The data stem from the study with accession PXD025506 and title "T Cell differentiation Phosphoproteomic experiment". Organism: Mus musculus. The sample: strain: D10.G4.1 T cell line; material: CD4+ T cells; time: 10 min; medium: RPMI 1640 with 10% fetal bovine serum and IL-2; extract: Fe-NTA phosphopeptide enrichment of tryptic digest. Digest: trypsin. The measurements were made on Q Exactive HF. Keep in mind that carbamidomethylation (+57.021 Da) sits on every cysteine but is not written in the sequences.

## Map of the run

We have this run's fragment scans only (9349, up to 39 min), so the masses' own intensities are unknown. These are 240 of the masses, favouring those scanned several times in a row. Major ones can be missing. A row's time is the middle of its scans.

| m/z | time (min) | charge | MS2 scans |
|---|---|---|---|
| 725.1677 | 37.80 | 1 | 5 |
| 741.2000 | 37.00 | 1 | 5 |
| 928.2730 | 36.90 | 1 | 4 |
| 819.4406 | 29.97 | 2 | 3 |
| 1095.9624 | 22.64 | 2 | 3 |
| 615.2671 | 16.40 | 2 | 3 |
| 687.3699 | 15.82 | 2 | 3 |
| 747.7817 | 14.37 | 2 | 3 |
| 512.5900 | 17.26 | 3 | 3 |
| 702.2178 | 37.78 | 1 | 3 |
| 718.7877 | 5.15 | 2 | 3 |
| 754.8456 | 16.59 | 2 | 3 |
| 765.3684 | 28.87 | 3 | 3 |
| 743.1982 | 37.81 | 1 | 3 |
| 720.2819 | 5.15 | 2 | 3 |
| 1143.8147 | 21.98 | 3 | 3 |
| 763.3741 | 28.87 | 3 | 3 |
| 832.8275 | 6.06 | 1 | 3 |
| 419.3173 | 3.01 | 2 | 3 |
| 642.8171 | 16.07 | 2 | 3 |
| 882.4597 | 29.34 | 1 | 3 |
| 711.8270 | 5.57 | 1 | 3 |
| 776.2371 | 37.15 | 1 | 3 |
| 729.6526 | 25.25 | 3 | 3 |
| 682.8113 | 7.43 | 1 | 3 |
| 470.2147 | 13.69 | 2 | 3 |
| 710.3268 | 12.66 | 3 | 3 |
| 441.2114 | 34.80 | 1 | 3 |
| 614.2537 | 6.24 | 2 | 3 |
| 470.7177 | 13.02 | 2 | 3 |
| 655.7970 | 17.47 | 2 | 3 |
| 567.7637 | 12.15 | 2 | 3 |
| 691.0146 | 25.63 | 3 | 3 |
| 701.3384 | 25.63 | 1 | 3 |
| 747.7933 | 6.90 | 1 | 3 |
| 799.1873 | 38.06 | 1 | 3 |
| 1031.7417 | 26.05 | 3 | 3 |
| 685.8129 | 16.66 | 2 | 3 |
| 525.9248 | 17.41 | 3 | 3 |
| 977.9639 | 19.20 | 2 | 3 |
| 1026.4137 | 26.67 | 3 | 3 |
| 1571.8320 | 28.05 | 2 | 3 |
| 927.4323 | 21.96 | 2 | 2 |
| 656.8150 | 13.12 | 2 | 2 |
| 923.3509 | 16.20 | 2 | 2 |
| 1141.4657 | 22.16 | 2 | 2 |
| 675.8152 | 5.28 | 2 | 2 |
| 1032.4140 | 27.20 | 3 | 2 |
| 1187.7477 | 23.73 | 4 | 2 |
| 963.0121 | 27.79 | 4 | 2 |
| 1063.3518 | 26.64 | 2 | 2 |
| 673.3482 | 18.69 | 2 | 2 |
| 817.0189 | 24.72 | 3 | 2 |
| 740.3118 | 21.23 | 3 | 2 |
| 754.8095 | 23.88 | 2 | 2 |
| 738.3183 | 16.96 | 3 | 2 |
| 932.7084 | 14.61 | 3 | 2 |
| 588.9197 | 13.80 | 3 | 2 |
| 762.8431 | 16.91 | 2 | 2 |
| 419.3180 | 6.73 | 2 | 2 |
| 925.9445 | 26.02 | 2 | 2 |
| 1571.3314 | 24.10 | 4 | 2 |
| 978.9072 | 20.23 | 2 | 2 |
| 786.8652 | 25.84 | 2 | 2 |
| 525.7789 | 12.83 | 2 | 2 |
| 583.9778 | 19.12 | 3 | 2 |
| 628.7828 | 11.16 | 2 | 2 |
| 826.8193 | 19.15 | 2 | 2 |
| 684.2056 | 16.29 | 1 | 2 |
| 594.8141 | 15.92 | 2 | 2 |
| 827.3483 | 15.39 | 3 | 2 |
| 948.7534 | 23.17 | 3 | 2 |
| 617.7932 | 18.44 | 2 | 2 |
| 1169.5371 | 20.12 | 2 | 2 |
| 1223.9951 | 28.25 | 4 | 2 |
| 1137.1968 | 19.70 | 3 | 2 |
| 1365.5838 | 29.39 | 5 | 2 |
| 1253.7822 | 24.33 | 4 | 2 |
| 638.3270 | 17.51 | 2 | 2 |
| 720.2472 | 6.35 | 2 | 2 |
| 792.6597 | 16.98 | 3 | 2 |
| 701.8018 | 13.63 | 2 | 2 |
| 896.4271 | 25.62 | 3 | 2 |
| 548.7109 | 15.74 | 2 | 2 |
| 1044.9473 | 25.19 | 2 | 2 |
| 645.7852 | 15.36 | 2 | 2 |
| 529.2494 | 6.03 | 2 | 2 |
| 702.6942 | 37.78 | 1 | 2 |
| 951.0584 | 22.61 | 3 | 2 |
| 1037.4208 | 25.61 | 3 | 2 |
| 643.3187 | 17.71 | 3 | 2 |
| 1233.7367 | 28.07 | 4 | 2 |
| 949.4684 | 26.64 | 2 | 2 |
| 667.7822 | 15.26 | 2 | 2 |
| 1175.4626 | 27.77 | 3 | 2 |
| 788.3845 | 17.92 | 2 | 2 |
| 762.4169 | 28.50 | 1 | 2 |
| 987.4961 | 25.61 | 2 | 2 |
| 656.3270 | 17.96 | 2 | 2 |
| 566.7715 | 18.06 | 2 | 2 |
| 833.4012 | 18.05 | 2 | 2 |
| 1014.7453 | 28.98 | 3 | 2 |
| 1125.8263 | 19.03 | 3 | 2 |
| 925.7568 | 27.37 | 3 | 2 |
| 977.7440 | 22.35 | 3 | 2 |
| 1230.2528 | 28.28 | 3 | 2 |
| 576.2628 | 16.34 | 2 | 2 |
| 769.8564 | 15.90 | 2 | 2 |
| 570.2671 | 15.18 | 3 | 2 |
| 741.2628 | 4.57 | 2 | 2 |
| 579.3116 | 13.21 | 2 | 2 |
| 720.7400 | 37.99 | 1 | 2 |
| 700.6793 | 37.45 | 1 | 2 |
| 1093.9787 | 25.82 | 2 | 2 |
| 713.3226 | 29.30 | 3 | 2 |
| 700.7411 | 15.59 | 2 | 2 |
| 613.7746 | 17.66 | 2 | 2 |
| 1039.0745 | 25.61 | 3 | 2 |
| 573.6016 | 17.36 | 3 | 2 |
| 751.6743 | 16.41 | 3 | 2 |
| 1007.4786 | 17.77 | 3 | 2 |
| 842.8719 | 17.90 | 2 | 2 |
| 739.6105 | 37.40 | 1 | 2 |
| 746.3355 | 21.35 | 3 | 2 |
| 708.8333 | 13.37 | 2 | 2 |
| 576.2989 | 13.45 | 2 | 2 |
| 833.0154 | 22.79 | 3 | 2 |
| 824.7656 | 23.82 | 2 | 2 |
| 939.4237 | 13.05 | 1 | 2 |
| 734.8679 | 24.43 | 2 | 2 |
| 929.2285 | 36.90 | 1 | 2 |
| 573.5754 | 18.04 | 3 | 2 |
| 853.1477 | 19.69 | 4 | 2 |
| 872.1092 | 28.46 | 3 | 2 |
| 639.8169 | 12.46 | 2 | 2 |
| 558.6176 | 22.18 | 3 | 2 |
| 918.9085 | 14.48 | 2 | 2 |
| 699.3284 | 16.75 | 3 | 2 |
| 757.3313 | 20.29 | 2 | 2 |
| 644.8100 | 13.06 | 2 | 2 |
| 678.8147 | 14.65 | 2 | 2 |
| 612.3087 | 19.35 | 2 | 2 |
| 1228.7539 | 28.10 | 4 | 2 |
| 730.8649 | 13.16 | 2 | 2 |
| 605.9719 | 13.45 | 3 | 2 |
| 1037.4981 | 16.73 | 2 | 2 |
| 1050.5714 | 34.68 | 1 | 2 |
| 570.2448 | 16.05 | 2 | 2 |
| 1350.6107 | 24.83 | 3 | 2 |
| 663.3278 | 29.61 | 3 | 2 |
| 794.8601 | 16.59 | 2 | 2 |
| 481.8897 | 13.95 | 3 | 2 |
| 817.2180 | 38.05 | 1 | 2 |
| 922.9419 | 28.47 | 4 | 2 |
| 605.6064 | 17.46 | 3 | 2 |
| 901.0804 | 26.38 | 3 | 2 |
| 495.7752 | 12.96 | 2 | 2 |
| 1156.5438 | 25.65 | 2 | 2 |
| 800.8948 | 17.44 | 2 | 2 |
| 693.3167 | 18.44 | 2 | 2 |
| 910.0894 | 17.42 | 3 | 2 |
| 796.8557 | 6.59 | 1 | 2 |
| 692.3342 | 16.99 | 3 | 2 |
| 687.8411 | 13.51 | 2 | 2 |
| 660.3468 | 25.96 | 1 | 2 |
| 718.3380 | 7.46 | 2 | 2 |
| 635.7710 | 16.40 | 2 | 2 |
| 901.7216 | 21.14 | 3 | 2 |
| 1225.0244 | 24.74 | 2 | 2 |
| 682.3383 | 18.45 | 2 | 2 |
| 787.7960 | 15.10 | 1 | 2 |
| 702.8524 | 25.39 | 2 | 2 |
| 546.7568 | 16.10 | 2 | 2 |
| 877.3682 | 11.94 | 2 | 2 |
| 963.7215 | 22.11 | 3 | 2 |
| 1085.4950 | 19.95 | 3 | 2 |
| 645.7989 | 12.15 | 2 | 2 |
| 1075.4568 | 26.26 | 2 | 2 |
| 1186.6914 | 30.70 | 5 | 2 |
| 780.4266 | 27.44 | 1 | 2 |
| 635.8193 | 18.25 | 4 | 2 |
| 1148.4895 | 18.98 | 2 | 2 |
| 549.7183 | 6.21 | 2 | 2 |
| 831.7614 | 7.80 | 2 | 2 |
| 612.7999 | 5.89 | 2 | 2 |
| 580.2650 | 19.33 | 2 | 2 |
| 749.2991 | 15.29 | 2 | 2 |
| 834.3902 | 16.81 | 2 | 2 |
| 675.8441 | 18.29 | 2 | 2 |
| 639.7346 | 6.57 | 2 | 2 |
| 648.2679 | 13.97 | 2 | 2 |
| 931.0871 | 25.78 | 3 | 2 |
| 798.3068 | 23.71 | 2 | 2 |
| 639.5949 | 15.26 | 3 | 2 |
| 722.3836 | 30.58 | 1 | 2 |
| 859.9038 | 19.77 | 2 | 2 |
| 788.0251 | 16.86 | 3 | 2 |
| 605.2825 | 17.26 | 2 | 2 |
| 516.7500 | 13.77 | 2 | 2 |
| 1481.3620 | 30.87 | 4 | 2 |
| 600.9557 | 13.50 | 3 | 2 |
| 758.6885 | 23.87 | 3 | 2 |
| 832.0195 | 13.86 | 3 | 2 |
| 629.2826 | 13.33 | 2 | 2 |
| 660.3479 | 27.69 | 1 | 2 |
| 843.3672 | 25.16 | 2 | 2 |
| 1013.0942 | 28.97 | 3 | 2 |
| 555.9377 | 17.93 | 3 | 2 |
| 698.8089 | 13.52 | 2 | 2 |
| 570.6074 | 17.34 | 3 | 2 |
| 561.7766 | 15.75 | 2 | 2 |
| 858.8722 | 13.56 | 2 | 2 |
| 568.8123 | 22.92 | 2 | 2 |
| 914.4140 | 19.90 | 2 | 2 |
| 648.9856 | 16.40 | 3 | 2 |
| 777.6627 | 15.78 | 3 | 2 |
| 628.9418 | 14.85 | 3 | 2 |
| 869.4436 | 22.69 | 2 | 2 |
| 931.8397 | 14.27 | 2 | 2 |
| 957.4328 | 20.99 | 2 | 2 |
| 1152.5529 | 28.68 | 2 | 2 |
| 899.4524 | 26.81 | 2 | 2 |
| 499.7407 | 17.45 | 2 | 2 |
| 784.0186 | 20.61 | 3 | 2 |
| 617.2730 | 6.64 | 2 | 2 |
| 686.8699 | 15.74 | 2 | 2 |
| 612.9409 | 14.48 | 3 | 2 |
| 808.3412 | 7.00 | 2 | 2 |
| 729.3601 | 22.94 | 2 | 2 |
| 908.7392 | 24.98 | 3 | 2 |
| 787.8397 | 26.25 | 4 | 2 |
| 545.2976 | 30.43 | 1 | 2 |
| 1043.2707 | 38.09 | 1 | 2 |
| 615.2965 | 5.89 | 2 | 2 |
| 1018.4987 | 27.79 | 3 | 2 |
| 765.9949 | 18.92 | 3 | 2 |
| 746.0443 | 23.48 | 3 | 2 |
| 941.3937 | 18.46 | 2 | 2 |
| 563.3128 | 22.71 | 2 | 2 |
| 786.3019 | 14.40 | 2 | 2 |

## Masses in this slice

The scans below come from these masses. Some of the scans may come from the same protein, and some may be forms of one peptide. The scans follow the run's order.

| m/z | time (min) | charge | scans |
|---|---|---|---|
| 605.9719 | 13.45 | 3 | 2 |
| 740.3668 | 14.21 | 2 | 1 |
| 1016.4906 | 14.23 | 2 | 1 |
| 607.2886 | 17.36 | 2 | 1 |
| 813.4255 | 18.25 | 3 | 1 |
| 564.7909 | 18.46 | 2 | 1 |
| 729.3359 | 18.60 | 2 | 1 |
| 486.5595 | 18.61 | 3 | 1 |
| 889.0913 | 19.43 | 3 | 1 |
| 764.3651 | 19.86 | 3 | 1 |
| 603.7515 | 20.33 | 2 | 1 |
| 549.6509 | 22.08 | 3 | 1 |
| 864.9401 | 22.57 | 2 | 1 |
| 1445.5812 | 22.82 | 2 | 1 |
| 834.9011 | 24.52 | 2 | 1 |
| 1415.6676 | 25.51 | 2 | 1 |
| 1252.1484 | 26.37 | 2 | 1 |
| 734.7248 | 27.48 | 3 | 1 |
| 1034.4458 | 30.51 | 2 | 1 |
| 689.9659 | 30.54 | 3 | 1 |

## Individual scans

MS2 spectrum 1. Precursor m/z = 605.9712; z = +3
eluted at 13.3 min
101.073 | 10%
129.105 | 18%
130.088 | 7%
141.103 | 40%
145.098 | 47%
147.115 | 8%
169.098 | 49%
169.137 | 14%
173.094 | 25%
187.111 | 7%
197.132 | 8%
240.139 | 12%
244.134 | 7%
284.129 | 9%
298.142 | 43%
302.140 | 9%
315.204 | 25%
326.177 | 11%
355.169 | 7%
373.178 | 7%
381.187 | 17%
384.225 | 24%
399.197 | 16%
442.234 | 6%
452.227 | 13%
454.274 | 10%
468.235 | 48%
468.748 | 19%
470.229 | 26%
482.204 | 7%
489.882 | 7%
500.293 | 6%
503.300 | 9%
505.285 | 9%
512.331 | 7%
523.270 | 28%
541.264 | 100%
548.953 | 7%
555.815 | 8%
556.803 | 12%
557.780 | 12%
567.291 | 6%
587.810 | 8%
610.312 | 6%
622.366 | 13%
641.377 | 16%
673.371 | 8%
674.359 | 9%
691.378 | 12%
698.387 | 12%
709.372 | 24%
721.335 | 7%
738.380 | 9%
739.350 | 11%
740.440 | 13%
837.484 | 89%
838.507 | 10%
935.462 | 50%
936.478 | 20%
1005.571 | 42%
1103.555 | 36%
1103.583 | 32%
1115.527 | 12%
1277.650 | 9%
Best match: TAPAETAAPAPVEKS[+79.9663]PAK, 0.99
Assignments: y1-NH3 (130.088); a2 (145.098); y1 (147.115); b2 (173.094); int PAE (298.142); y3 (315.204); y4-H3PO4 (384.225); a5 (442.234); y8^2 (468.235); b5 (470.229); y4 (482.204); y10-H3PO4^2 (503.300); y5-H3PO4 (512.331); int PAETAA (541.264); y11^2 (587.810); y6-H3PO4 (641.377); y6-H2O (721.335); y6 (739.350); y7-H3PO4 (740.440); y8-H3PO4 (837.484); y8 (935.462); y10-H3PO4 (1005.571); y10 (1103.555)

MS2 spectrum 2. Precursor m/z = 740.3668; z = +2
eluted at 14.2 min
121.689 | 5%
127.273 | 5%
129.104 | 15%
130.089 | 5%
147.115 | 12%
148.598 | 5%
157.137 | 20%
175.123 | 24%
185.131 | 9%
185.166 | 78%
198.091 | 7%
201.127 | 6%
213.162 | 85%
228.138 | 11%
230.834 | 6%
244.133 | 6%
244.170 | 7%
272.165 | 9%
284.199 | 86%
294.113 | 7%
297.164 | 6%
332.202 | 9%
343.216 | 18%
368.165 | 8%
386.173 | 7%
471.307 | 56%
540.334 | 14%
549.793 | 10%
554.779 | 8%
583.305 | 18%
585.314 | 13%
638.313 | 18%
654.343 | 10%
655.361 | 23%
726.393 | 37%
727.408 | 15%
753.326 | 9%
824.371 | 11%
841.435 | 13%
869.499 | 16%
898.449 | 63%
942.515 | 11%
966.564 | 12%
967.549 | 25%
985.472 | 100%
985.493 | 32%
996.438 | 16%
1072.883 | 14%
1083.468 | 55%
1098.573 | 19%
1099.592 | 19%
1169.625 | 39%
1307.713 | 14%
Best match: VIAISGDADS[+79.9663]PAKR, 0.99
Assignments: y1 (175.123); int IA (185.131); a2 (185.166); int IS (201.127); b2 (213.162); int AIS (272.165); b3 (284.199); y4 (471.307); y5-H3PO4 (540.334); y5 (638.313); y6-H3PO4 (655.361); y7-H3PO4 (726.393); b8 (727.408); y6 (753.326); y7 (824.371); y9-H3PO4 (898.449); y10-H3PO4 (985.472); y10 (1083.468); y11-H3PO4 (1098.573)

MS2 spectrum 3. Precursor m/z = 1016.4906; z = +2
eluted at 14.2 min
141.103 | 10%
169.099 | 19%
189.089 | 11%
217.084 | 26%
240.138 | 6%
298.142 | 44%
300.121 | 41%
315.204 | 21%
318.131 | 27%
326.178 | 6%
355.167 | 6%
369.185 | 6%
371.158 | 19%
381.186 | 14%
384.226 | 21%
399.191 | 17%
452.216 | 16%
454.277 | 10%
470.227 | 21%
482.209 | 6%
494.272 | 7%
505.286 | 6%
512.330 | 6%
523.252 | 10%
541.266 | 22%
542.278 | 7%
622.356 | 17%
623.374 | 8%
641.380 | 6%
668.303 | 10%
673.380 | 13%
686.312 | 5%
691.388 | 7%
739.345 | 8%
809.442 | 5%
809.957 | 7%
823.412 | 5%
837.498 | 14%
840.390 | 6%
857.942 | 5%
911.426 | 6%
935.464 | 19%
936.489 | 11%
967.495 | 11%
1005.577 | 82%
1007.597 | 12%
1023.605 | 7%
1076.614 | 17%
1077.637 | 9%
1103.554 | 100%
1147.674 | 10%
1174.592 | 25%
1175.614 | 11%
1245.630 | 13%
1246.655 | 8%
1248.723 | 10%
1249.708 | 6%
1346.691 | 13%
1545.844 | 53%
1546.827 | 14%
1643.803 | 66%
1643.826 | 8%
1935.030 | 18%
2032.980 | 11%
Against scan 1, this peptide measures about 216.07 Da heavier. Recurring here: that scan's y3, y4, y6, y8 and y10. Moved by the same mass: that scan's b5 to 686.312 (b7 here).
Best match: SETAPAETAAPAPVEKS[+79.9663]PAK, 0.99
Assignments: int AP-CO (141.103); int AP (169.099); a2 (189.089); b2 (217.084); int PAE (298.142); b3-H2O (300.121); y3 (315.204); b3 (318.131); b4-H2O (371.158); y4-H3PO4 (384.226); int ETAP (399.191); int PAETA (470.227); y4 (482.209); y5-H3PO4 (512.330); int PAETAA (541.266); int PAPVEK (622.356); b7-H2O (668.303); b7 (686.312); y6 (739.345); y8-H3PO4 (837.498); b9-H2O (840.390); y17^2 (857.942); b10-H2O (911.426); y8 (935.464); precursor-H3PO4^2 (967.495); y10-H3PO4 (1005.577); y11-H3PO4 (1076.614); y10 (1103.554); y11 (1174.592); y12 (1245.630); y13 (1346.691); y16-H3PO4 (1545.844); y16 (1643.803)

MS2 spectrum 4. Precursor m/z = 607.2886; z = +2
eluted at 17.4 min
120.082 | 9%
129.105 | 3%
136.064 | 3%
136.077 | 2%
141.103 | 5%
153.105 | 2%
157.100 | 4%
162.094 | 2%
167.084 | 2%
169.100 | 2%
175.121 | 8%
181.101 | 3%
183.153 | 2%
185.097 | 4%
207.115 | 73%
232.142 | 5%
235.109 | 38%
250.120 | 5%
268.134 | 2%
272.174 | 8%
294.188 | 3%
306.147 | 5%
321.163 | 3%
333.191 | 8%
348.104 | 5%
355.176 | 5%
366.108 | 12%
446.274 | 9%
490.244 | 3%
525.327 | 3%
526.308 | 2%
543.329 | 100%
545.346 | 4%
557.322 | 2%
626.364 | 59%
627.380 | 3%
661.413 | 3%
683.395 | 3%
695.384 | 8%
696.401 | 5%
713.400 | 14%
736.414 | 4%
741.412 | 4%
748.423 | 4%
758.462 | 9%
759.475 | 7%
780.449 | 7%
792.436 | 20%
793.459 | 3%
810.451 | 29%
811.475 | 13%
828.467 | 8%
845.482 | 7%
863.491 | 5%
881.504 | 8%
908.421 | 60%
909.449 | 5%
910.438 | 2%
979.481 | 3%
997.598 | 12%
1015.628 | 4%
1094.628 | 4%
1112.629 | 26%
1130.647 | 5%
Best match: SFAPST[+79.9663]PLTGR, 0.95
Assignments: immonium F (120.082); int AP-CO (141.103); int AP (169.100); y1 (175.121); a2 (207.115); y2 (232.142); b2 (235.109); b3 (306.147); y3 (333.191); int PST[+79.9663] (366.108); y4 (446.274); y5 (543.329); y6-H3PO4 (626.364); y7-H3PO4 (713.400); y8-H3PO4 (810.451)

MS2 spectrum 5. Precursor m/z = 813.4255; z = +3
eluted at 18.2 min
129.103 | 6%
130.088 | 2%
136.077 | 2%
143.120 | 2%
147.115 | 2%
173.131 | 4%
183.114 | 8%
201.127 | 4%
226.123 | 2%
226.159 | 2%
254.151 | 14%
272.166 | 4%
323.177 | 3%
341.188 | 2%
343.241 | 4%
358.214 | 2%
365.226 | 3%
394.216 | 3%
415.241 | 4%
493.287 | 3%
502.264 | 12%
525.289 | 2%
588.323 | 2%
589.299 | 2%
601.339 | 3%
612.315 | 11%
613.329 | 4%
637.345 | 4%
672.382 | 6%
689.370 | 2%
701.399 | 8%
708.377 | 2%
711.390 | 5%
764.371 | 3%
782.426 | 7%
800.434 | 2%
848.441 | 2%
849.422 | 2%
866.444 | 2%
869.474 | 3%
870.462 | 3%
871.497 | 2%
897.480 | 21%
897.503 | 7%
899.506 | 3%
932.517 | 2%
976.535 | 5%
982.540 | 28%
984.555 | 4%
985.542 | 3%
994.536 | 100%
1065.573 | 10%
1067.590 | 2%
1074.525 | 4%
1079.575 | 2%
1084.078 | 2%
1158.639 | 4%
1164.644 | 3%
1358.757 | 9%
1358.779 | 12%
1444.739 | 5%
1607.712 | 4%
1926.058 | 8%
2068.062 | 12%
Best match: LSAVSSRPTT[+79.9663]PPVAPPQAVSGPNK, 0.98
Assignments: y1-H2O (129.103); y1-NH3 (130.088); y1 (147.115); a2 (173.131); b2-H2O (183.114); b2 (201.127); int PQ (226.123); b3-H2O (254.151); b3 (272.166); int PPQ (323.177); y3-NH3 (341.188); y3 (358.214); int APPQ (394.216); y4 (415.241); y5 (502.264); b11^2 (589.299); y6 (601.339); y7 (672.382); b7 (701.399); y8-H2O (782.426); y8 (800.434); b18-H3PO4^2 (870.462); y9 (897.480); b9 (899.506); y10-H2O (976.535); b10-H3PO4 (982.540); y20-H3PO4^2 (985.542); y10 (994.536); y11 (1065.573); b11-H3PO4 (1079.575); y21^2 (1084.078); y12 (1164.644); y14 (1358.757); b14 (1444.739); b20-H3PO4 (1926.058); y20 (2068.062)

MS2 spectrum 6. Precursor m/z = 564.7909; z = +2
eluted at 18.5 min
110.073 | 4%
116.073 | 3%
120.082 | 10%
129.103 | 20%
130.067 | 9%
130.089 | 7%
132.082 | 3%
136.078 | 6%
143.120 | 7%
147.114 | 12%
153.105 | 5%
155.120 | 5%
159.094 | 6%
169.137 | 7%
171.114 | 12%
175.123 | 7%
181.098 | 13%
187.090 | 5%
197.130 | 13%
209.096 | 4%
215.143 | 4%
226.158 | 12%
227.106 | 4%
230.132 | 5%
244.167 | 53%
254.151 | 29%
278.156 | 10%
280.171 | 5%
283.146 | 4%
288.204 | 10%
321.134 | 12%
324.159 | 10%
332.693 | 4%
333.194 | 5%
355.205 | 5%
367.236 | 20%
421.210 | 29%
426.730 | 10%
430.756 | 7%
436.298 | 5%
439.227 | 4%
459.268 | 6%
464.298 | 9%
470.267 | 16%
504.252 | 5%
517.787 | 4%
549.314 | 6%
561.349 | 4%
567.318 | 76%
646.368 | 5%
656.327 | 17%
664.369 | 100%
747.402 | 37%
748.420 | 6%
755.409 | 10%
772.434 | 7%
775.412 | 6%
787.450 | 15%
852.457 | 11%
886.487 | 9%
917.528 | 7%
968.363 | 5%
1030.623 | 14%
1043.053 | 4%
Best match: LGLT[+79.9663]PPPEPK, 0.99
Assignments: y1-H2O (129.103); y1-NH3 (130.089); a2 (143.120); y1 (147.114); b2-H2O (153.105); b2 (171.114); int PE-H2O (209.096); y2-H2O (226.158); int PE (227.106); y2 (244.167); int PPE (324.159); y6^2 (332.693); b4-H3PO4 (367.236); int PPPE (421.210); y4 (470.267); b6-H3PO4 (561.349); y5 (567.318); y6 (664.369); y7-H3PO4 (747.402)

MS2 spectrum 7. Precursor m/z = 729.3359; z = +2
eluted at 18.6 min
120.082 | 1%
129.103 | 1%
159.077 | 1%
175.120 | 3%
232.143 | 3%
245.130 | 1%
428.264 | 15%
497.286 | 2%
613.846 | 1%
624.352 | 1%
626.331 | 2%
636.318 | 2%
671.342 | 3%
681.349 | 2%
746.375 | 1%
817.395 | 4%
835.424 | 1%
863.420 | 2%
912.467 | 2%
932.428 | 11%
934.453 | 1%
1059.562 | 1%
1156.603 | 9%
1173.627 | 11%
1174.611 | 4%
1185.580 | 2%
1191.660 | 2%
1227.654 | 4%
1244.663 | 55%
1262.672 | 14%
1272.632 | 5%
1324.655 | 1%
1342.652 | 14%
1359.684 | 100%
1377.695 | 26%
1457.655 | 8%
Best match: DAPFFRES[+79.9663]PVGR, 0.99
Assignments: immonium F (120.082); a2 (159.077); y1 (175.120); y2 (232.143); y4 (428.264); y5-H3PO4 (497.286); y6-H3PO4 (626.331); y10^2 (636.318); b7 (863.420); b8-H3PO4 (932.428); y10-H3PO4 (1173.627); b11-H3PO4 (1185.580); y11-H3PO4 (1244.663); y11-H2O (1324.655); y11 (1342.652)

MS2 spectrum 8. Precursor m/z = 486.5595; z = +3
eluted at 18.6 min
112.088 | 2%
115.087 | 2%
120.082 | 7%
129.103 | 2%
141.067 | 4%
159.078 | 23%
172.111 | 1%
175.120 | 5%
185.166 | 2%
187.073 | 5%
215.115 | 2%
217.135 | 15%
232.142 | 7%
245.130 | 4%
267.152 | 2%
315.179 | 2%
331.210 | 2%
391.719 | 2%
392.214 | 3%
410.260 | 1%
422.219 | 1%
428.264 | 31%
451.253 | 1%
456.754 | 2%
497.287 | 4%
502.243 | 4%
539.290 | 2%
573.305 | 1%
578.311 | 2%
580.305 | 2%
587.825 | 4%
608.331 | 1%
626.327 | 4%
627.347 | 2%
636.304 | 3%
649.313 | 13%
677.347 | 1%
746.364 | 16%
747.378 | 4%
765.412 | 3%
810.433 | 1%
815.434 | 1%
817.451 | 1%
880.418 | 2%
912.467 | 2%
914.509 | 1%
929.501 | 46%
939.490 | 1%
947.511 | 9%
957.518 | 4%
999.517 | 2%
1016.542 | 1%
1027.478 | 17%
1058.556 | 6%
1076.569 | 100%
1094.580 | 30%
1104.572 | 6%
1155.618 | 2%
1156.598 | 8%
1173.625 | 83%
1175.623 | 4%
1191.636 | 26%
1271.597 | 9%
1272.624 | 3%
Same neutral mass as scan 7, at another charge and at about the same time. Recurring here: that scan's y1, y2, y4 and y10^2.
Best match: DAPFFRES[+79.9663]PVGR, 0.99
Assignments: immonium R-NH3 (112.088); immonium F (120.082); a2 (159.078); y1 (175.120); b2 (187.073); y2-NH3 (215.115); int PF-CO (217.135); y2 (232.142); int PF (245.130); y3 (331.210); y7-H3PO4^2 (391.719); y4 (428.264); y5-H3PO4 (497.287); y6-H3PO4 (626.327); y10^2 (636.304); int PFFRE (677.347); y7 (880.418); y8-H3PO4 (929.501); y8 (1027.478); y9-H3PO4 (1076.569); y10-H3PO4 (1173.625); y10 (1271.597)

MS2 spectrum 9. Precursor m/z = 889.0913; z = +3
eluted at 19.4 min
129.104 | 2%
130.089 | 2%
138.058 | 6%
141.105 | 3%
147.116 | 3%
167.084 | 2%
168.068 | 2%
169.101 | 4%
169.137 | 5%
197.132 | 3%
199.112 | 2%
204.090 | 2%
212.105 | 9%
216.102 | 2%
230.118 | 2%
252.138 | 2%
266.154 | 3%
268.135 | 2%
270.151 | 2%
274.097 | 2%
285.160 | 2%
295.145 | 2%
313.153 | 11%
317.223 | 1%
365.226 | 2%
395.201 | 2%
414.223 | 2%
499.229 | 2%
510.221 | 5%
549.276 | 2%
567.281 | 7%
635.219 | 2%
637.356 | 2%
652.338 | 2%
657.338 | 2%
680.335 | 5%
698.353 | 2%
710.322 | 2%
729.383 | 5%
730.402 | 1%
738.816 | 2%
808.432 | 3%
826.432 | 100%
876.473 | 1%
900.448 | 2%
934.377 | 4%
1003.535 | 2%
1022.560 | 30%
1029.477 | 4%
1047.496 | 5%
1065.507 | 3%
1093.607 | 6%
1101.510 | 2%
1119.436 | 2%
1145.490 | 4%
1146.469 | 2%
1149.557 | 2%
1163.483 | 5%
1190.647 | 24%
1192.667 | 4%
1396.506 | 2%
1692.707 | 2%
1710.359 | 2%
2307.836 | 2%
Best match: TPT[+79.9663]PSTPGDTQPNTPAPVPPAEDGIK, 0.30; else TPTPST[+79.9663]PGDTQPNTPAPVPPAEDGIK, 0.30; else TPTPS[+79.9663]TPGDTQPNTPAPVPPAEDGIK, 0.20
Too few site-determining ions to place the modification firmly.
Assignments under the best match: y1-H2O (129.104); y1-NH3 (130.089); int PA-CO (141.105); y1 (147.116); int PA (169.101); int PV-CO (169.137); int PV (197.132); b2 (199.112); int PN (212.105); int NT (216.102); int TQ (230.118); int PAP (266.154); int PNT-H2O (295.145); int PNT (313.153); y3 (317.223); int PAPV (365.226); b6-H3PO4 (567.281); y13-H2O^2 (637.356); y7 (729.383); y8-H2O (808.432); y8 (826.432); b9 (934.377); y10 (1022.560); b11-H3PO4 (1065.507); y11 (1093.607); b11-NH3 (1146.469); b11 (1163.483); y12 (1190.647)

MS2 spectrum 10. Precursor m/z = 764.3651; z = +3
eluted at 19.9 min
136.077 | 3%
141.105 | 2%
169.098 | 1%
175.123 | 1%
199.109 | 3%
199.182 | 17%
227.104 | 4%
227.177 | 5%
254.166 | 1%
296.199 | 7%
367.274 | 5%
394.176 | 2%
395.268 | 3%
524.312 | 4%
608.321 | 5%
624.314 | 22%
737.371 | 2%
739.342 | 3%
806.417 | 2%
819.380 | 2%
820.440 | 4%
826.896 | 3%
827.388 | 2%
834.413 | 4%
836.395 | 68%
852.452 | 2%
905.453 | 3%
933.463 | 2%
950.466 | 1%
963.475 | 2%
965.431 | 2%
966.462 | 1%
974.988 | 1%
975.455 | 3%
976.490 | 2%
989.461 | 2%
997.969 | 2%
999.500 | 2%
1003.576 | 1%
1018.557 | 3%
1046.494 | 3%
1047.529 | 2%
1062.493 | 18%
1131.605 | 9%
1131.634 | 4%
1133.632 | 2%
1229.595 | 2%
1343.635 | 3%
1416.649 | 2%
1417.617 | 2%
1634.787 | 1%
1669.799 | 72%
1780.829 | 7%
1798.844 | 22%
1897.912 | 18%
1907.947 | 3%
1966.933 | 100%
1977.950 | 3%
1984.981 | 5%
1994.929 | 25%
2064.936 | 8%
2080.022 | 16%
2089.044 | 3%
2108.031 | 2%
Best match: LIS[+79.9663]VEPRPEQPEPDFQSSR, 0.99
Assignments: y1 (175.123); int EP-CO (199.109); a2 (199.182); int EP (227.104); b2 (227.177); b3-H3PO4 (296.199); b3 (394.176); b4-H3PO4 (395.268); b5-H3PO4 (524.312); int PRPEQ (608.321); y5 (624.314); y6 (739.342); y14-NH3^2 (826.896); y7 (836.395); y8 (965.431); y9 (1062.493); b10 (1229.595); y12 (1416.649); y14 (1669.799); y15-H2O (1780.829); y15 (1798.844); y16 (1897.912); y17-H3PO4 (1966.933); y18-H3PO4 (2080.022)

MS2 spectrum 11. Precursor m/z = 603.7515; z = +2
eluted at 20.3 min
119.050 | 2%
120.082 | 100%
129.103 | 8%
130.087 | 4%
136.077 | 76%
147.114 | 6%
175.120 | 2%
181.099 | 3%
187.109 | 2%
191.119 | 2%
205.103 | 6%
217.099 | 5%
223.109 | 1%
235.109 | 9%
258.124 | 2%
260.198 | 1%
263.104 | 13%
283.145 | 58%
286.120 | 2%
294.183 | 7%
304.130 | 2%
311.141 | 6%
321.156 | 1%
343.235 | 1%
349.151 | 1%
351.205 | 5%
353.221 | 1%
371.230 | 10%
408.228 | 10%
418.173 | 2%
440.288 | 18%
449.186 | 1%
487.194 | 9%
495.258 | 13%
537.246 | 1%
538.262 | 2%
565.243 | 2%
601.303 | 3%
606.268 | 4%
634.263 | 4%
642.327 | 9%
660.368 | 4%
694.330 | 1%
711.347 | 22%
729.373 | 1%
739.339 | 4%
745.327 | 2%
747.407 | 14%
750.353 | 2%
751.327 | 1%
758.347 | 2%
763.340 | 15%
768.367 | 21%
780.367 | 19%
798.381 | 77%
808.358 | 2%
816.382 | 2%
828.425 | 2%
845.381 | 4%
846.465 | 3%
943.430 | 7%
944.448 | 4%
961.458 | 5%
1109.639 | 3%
Best match: FYSS[+79.9663]FSGGFK, 0.60; else FYS[+79.9663]SFSGGFK, 0.35
Too few site-determining ions to place the modification firmly.
Assignments under the best match: immonium F (120.082); y1-H2O (129.103); y1-NH3 (130.087); immonium Y (136.077); y1 (147.114); int FS-H2O (217.099); int FS (235.109); a2 (283.145); y2 (294.183); b2 (311.141); int FSGG (349.151); y3 (351.205); y4 (408.228); y5 (495.258); y6 (642.327); y7-H3PO4 (711.347); y8-H3PO4 (798.381)

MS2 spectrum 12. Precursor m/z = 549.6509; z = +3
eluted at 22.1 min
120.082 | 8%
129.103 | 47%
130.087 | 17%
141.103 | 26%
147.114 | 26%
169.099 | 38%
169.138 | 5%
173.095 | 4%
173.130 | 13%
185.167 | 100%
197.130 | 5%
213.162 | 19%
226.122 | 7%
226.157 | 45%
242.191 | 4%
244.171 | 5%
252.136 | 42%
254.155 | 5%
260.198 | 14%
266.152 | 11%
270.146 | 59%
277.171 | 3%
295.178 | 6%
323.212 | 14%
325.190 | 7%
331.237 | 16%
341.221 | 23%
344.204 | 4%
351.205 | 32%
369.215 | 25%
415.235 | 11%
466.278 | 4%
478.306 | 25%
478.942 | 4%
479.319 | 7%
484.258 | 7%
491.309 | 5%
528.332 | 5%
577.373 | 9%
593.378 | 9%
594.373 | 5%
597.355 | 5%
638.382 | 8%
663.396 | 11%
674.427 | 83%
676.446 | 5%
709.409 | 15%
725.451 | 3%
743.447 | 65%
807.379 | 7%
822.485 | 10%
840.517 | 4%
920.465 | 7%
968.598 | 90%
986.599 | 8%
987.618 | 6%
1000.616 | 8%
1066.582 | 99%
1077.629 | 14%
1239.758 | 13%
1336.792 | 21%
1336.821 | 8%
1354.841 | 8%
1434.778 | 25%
Best match: VIPATVPKS[+79.9663]PVFALK, 0.99
Assignments: immonium F (120.082); y1-H2O (129.103); y1-NH3 (130.087); int PA-CO (141.103); y1 (147.114); int PA (169.099); a2 (185.167); int VP (197.130); b2 (213.162); int PK (226.157); int PAT-H2O (252.136); y2 (260.198); int PAT (270.146); y3 (331.237); int PATV (369.215); int PVFA (415.235); y4 (478.306); y5 (577.373); y6 (674.427); y14-H3PO4^2 (725.451); y7-H3PO4 (743.447); y9-H3PO4 (968.598); y9 (1066.582); y12-H3PO4 (1239.758); y13-H3PO4 (1336.792); y13 (1434.778)

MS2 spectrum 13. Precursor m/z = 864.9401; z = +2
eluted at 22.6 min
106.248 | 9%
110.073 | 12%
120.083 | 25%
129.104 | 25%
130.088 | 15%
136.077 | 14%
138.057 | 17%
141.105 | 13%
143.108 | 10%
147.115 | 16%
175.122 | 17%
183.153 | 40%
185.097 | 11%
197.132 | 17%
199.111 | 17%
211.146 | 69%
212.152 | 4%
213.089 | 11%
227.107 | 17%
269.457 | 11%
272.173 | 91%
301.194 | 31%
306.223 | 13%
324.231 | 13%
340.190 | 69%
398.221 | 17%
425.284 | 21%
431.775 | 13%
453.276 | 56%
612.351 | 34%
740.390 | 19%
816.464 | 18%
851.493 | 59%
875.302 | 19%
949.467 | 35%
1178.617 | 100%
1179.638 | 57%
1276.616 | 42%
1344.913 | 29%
Best match: LPLEPETPGSLVGS[+79.9663]PR, 0.90
Assignments: y1 (175.122); a2 (183.153); int TP (199.111); b2 (211.146); b2 isotope (212.152); int EP (227.107); y2 (272.173); b3-H2O (306.223); b3 (324.231); int PLE (340.190); y4-H3PO4 (398.221); a4 (425.284); b4 (453.276); y9-H3PO4 (851.493); y9 (949.467); y12-H3PO4 (1178.617); y12 (1276.616)

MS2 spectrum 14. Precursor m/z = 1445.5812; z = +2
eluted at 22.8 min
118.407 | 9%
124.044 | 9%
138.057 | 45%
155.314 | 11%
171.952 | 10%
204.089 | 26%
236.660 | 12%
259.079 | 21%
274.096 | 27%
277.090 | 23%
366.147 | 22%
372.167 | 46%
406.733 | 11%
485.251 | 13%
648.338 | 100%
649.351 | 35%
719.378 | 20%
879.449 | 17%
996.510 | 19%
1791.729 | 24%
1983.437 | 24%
Best match: EM[+15.9949]LLEDVGS[+79.9663]EEEPEEDDEAPFQEK, 0.60
Assignments: b2-H2O (259.079); b2 (277.090); b4-H2O (485.251); y5 (648.338); y6 (719.378)

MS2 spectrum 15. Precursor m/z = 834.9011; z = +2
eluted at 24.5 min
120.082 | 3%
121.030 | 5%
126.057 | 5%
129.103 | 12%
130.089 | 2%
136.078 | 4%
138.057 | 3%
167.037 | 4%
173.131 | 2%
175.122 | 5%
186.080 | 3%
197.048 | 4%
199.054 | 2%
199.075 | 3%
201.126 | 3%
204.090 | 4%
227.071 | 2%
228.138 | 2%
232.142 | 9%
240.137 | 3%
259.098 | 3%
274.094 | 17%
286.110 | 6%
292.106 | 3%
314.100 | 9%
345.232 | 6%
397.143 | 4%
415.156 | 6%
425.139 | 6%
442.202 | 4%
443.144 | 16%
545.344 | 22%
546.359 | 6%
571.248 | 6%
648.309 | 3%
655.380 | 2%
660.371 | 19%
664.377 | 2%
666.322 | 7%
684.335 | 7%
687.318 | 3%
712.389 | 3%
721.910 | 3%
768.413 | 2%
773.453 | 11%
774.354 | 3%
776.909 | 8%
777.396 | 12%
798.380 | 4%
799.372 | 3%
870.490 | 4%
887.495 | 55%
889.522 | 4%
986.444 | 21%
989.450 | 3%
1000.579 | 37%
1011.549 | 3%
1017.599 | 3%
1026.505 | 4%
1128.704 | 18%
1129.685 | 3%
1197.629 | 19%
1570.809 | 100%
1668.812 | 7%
Best match: [+42.0106]-S[+79.9663]DSEKLNLDSIIGR, 0.60; else [+42.0106]-SDS[+79.9663]EKLNLDSIIGR, 0.40
Too few site-determining ions to place the modification firmly.
Assignments under the best match: y2 (232.142); b3-H3PO4 (314.100); b4-H3PO4 (443.144); y5 (545.344); y6 (660.371); y12-NH3^2 (664.377); y7 (773.453); y8 (887.495); y9 (1000.579)

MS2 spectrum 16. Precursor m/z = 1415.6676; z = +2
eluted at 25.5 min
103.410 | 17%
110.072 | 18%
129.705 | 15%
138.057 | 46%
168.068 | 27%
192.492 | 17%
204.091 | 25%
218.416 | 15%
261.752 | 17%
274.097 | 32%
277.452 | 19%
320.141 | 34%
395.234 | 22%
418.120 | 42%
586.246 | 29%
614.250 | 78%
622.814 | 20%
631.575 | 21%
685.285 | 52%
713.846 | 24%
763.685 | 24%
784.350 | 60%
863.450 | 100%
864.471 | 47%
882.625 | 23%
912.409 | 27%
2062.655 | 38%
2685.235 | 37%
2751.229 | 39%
Best match: [+42.0106]-AHS[+79.9663]PVAVQVPGM[+15.9949]QNNIADPEELFTK, 0.60
Assignments: immonium H (110.072); b3-H3PO4 (320.141); y3 (395.234); b3 (418.120); b6 (685.285); b7 (784.350); b8 (912.409)

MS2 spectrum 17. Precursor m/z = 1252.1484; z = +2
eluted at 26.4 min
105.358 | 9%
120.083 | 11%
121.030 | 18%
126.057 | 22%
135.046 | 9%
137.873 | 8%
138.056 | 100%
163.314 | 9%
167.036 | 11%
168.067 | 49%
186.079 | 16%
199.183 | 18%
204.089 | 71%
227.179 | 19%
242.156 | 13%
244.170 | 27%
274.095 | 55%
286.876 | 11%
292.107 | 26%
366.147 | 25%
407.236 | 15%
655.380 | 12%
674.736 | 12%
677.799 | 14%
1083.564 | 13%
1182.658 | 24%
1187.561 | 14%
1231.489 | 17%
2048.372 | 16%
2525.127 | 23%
Best match: IWIKNKES[+79.9663]QNELQITSLNHK, 0.25; else IWIKNKESQNELQITS[+79.9663]LNHK, 0.25; else IWIKNKESQNELQIT[+79.9663]SLNHK, 0.10
Too few site-determining ions to place the modification firmly.
Assignments under the best match: b5 (655.380); y10 (1182.658)

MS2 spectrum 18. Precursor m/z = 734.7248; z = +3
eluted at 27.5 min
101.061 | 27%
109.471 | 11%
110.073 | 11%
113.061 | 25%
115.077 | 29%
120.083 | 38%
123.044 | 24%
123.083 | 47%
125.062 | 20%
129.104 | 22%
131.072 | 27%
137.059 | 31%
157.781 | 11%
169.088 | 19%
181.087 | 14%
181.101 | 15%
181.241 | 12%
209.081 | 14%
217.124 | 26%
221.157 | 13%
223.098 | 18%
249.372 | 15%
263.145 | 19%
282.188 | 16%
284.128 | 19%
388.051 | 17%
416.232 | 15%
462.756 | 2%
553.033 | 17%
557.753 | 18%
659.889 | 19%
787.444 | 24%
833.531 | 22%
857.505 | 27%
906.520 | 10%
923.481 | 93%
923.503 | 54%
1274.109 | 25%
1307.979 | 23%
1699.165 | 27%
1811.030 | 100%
Best match: none found

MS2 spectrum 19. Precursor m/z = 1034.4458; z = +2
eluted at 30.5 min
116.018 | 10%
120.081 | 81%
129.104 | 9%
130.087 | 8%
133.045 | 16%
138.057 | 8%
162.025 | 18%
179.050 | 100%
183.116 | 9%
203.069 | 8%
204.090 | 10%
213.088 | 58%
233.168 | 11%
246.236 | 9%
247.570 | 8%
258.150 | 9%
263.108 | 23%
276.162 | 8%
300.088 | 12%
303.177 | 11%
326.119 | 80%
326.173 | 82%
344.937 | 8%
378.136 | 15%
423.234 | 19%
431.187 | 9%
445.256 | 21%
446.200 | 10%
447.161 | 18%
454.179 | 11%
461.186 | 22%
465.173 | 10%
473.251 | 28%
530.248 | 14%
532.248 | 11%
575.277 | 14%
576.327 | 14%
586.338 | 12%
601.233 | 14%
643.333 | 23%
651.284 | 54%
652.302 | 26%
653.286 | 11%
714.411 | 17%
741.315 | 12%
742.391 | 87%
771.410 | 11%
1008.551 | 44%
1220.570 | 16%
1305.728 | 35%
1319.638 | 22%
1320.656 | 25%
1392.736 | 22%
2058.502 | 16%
Best match: FDDSLPS[+79.9663]PHELVPDLFC, 0.80; else FDDS[+79.9663]LPSPHELVPDLFC, 0.10
Too few site-determining ions to place the modification firmly.
Assignments under the best match: immonium F (120.081); immonium C(cam) (133.045); y1 (179.050); b2 (263.108); y2 (326.119); int PDL (326.173); b3 (378.136); y5 (651.284); b11-H3PO4 (1220.570); b12-H3PO4 (1319.638)

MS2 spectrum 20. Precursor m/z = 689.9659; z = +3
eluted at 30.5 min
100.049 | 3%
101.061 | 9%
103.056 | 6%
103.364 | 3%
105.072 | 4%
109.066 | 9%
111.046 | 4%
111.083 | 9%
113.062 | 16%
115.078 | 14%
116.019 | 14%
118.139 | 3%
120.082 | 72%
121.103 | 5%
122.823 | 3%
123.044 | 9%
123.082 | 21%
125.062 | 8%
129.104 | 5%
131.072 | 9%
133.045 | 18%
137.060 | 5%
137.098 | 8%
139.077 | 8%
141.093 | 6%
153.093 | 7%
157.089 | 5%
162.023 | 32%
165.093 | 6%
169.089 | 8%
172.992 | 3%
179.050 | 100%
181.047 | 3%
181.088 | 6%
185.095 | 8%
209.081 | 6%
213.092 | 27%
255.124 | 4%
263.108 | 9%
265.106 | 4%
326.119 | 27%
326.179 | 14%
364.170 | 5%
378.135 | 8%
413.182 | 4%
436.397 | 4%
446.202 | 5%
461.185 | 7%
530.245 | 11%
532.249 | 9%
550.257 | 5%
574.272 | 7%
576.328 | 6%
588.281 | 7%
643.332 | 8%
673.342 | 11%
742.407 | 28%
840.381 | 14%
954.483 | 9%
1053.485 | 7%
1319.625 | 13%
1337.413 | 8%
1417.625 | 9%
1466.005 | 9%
Best match: FDDSLPS[+79.9663]PHELVPDLFC, 0.70; else FDDS[+79.9663]LPSPHELVPDLFC, 0.15
Too few site-determining ions to place the modification firmly.
Assignments under the best match: immonium F (120.082); y1 (179.050); y2 (326.119); b3 (378.135); b12-H3PO4 (1319.625); b12 (1417.625)

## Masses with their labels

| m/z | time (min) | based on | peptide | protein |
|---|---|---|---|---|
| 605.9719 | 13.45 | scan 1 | TAPAETAAPAPVEKS[+79.9663]PAK | H1-5 |
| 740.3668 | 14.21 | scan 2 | VIAISGDADS[+79.9663]PAKR | Rbl1 |
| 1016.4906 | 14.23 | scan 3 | SETAPAETAAPAPVEKS[+79.9663]PAK | H1-5 |
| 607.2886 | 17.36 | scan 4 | SFAPST[+79.9663]PLTGR | Rbl1 |
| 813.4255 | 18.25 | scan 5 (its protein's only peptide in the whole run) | LSAVSSRPTT[+79.9663]PPVAPPQAVSGPNK | Taf9b (rests on one peptide) |
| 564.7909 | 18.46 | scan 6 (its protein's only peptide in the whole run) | LGLT[+79.9663]PPPEPK | Prpf3 (rests on one peptide) |
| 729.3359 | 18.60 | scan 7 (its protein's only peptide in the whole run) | DAPFFRES[+79.9663]PVGR | Pphln1 (rests on one peptide) |
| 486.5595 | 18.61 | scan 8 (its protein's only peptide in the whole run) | DAPFFRES[+79.9663]PVGR | Pphln1 (rests on one peptide) |
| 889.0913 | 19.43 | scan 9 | TPT[+79.9663]PSTPGDTQPNTPAPVPPAEDGIK (only a guess) | Chd4, if the peptide is right |
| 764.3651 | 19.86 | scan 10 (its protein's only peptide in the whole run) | LIS[+79.9663]VEPRPEQPEPDFQSSR | Myo1g (rests on one peptide) |
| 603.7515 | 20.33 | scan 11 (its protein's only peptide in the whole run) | FYSS[+79.9663]FSGGFK (site uncertain) | Vwa5a (rests on one peptide) |
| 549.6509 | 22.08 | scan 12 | VIPATVPKS[+79.9663]PVFALK | Tpx2 |
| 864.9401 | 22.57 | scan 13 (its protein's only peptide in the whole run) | LPLEPETPGSLVGS[+79.9663]PR | Szt2 (rests on one peptide) |
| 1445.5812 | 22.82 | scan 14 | EM[+15.9949]LLEDVGS[+79.9663]EEEPEEDDEAPFQEK (uncertain) | Nucks1, if the peptide is right |
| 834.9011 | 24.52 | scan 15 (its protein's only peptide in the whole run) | [+42.0106]-S[+79.9663]DSEKLNLDSIIGR (site uncertain) | Ppp1ca (rests on one peptide) |
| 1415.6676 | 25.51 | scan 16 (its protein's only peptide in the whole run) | [+42.0106]-AHS[+79.9663]PVAVQVPGM[+15.9949]QNNIADPEELFTK (uncertain) | Stk26, if the peptide is right (rests on one peptide) |
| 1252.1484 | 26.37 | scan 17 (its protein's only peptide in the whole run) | IWIKNKES[+79.9663]QNELQITSLNHK (only a guess) | Dnah5, if the peptide is right (rests on one peptide) |
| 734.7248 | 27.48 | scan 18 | unassigned | - |
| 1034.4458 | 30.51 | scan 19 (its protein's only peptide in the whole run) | FDDSLPS[+79.9663]PHELVPDLFC (site uncertain) | Stk17b (rests on one peptide) |
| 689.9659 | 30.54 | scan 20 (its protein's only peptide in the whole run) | FDDSLPS[+79.9663]PHELVPDLFC (site uncertain) | Stk17b (rests on one peptide) |

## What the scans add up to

- Scans 1 and 3: 2 peptides of Histone H1.5 (H1-5, P43276). These scans cover residues 2-21 of its 223 residues.
- Scans 2 and 4: 2 peptides of Retinoblastoma-like protein 1 (Rbl1, Q64701). These scans cover residues 364-374 and 1027-1040 of its 1063 residues.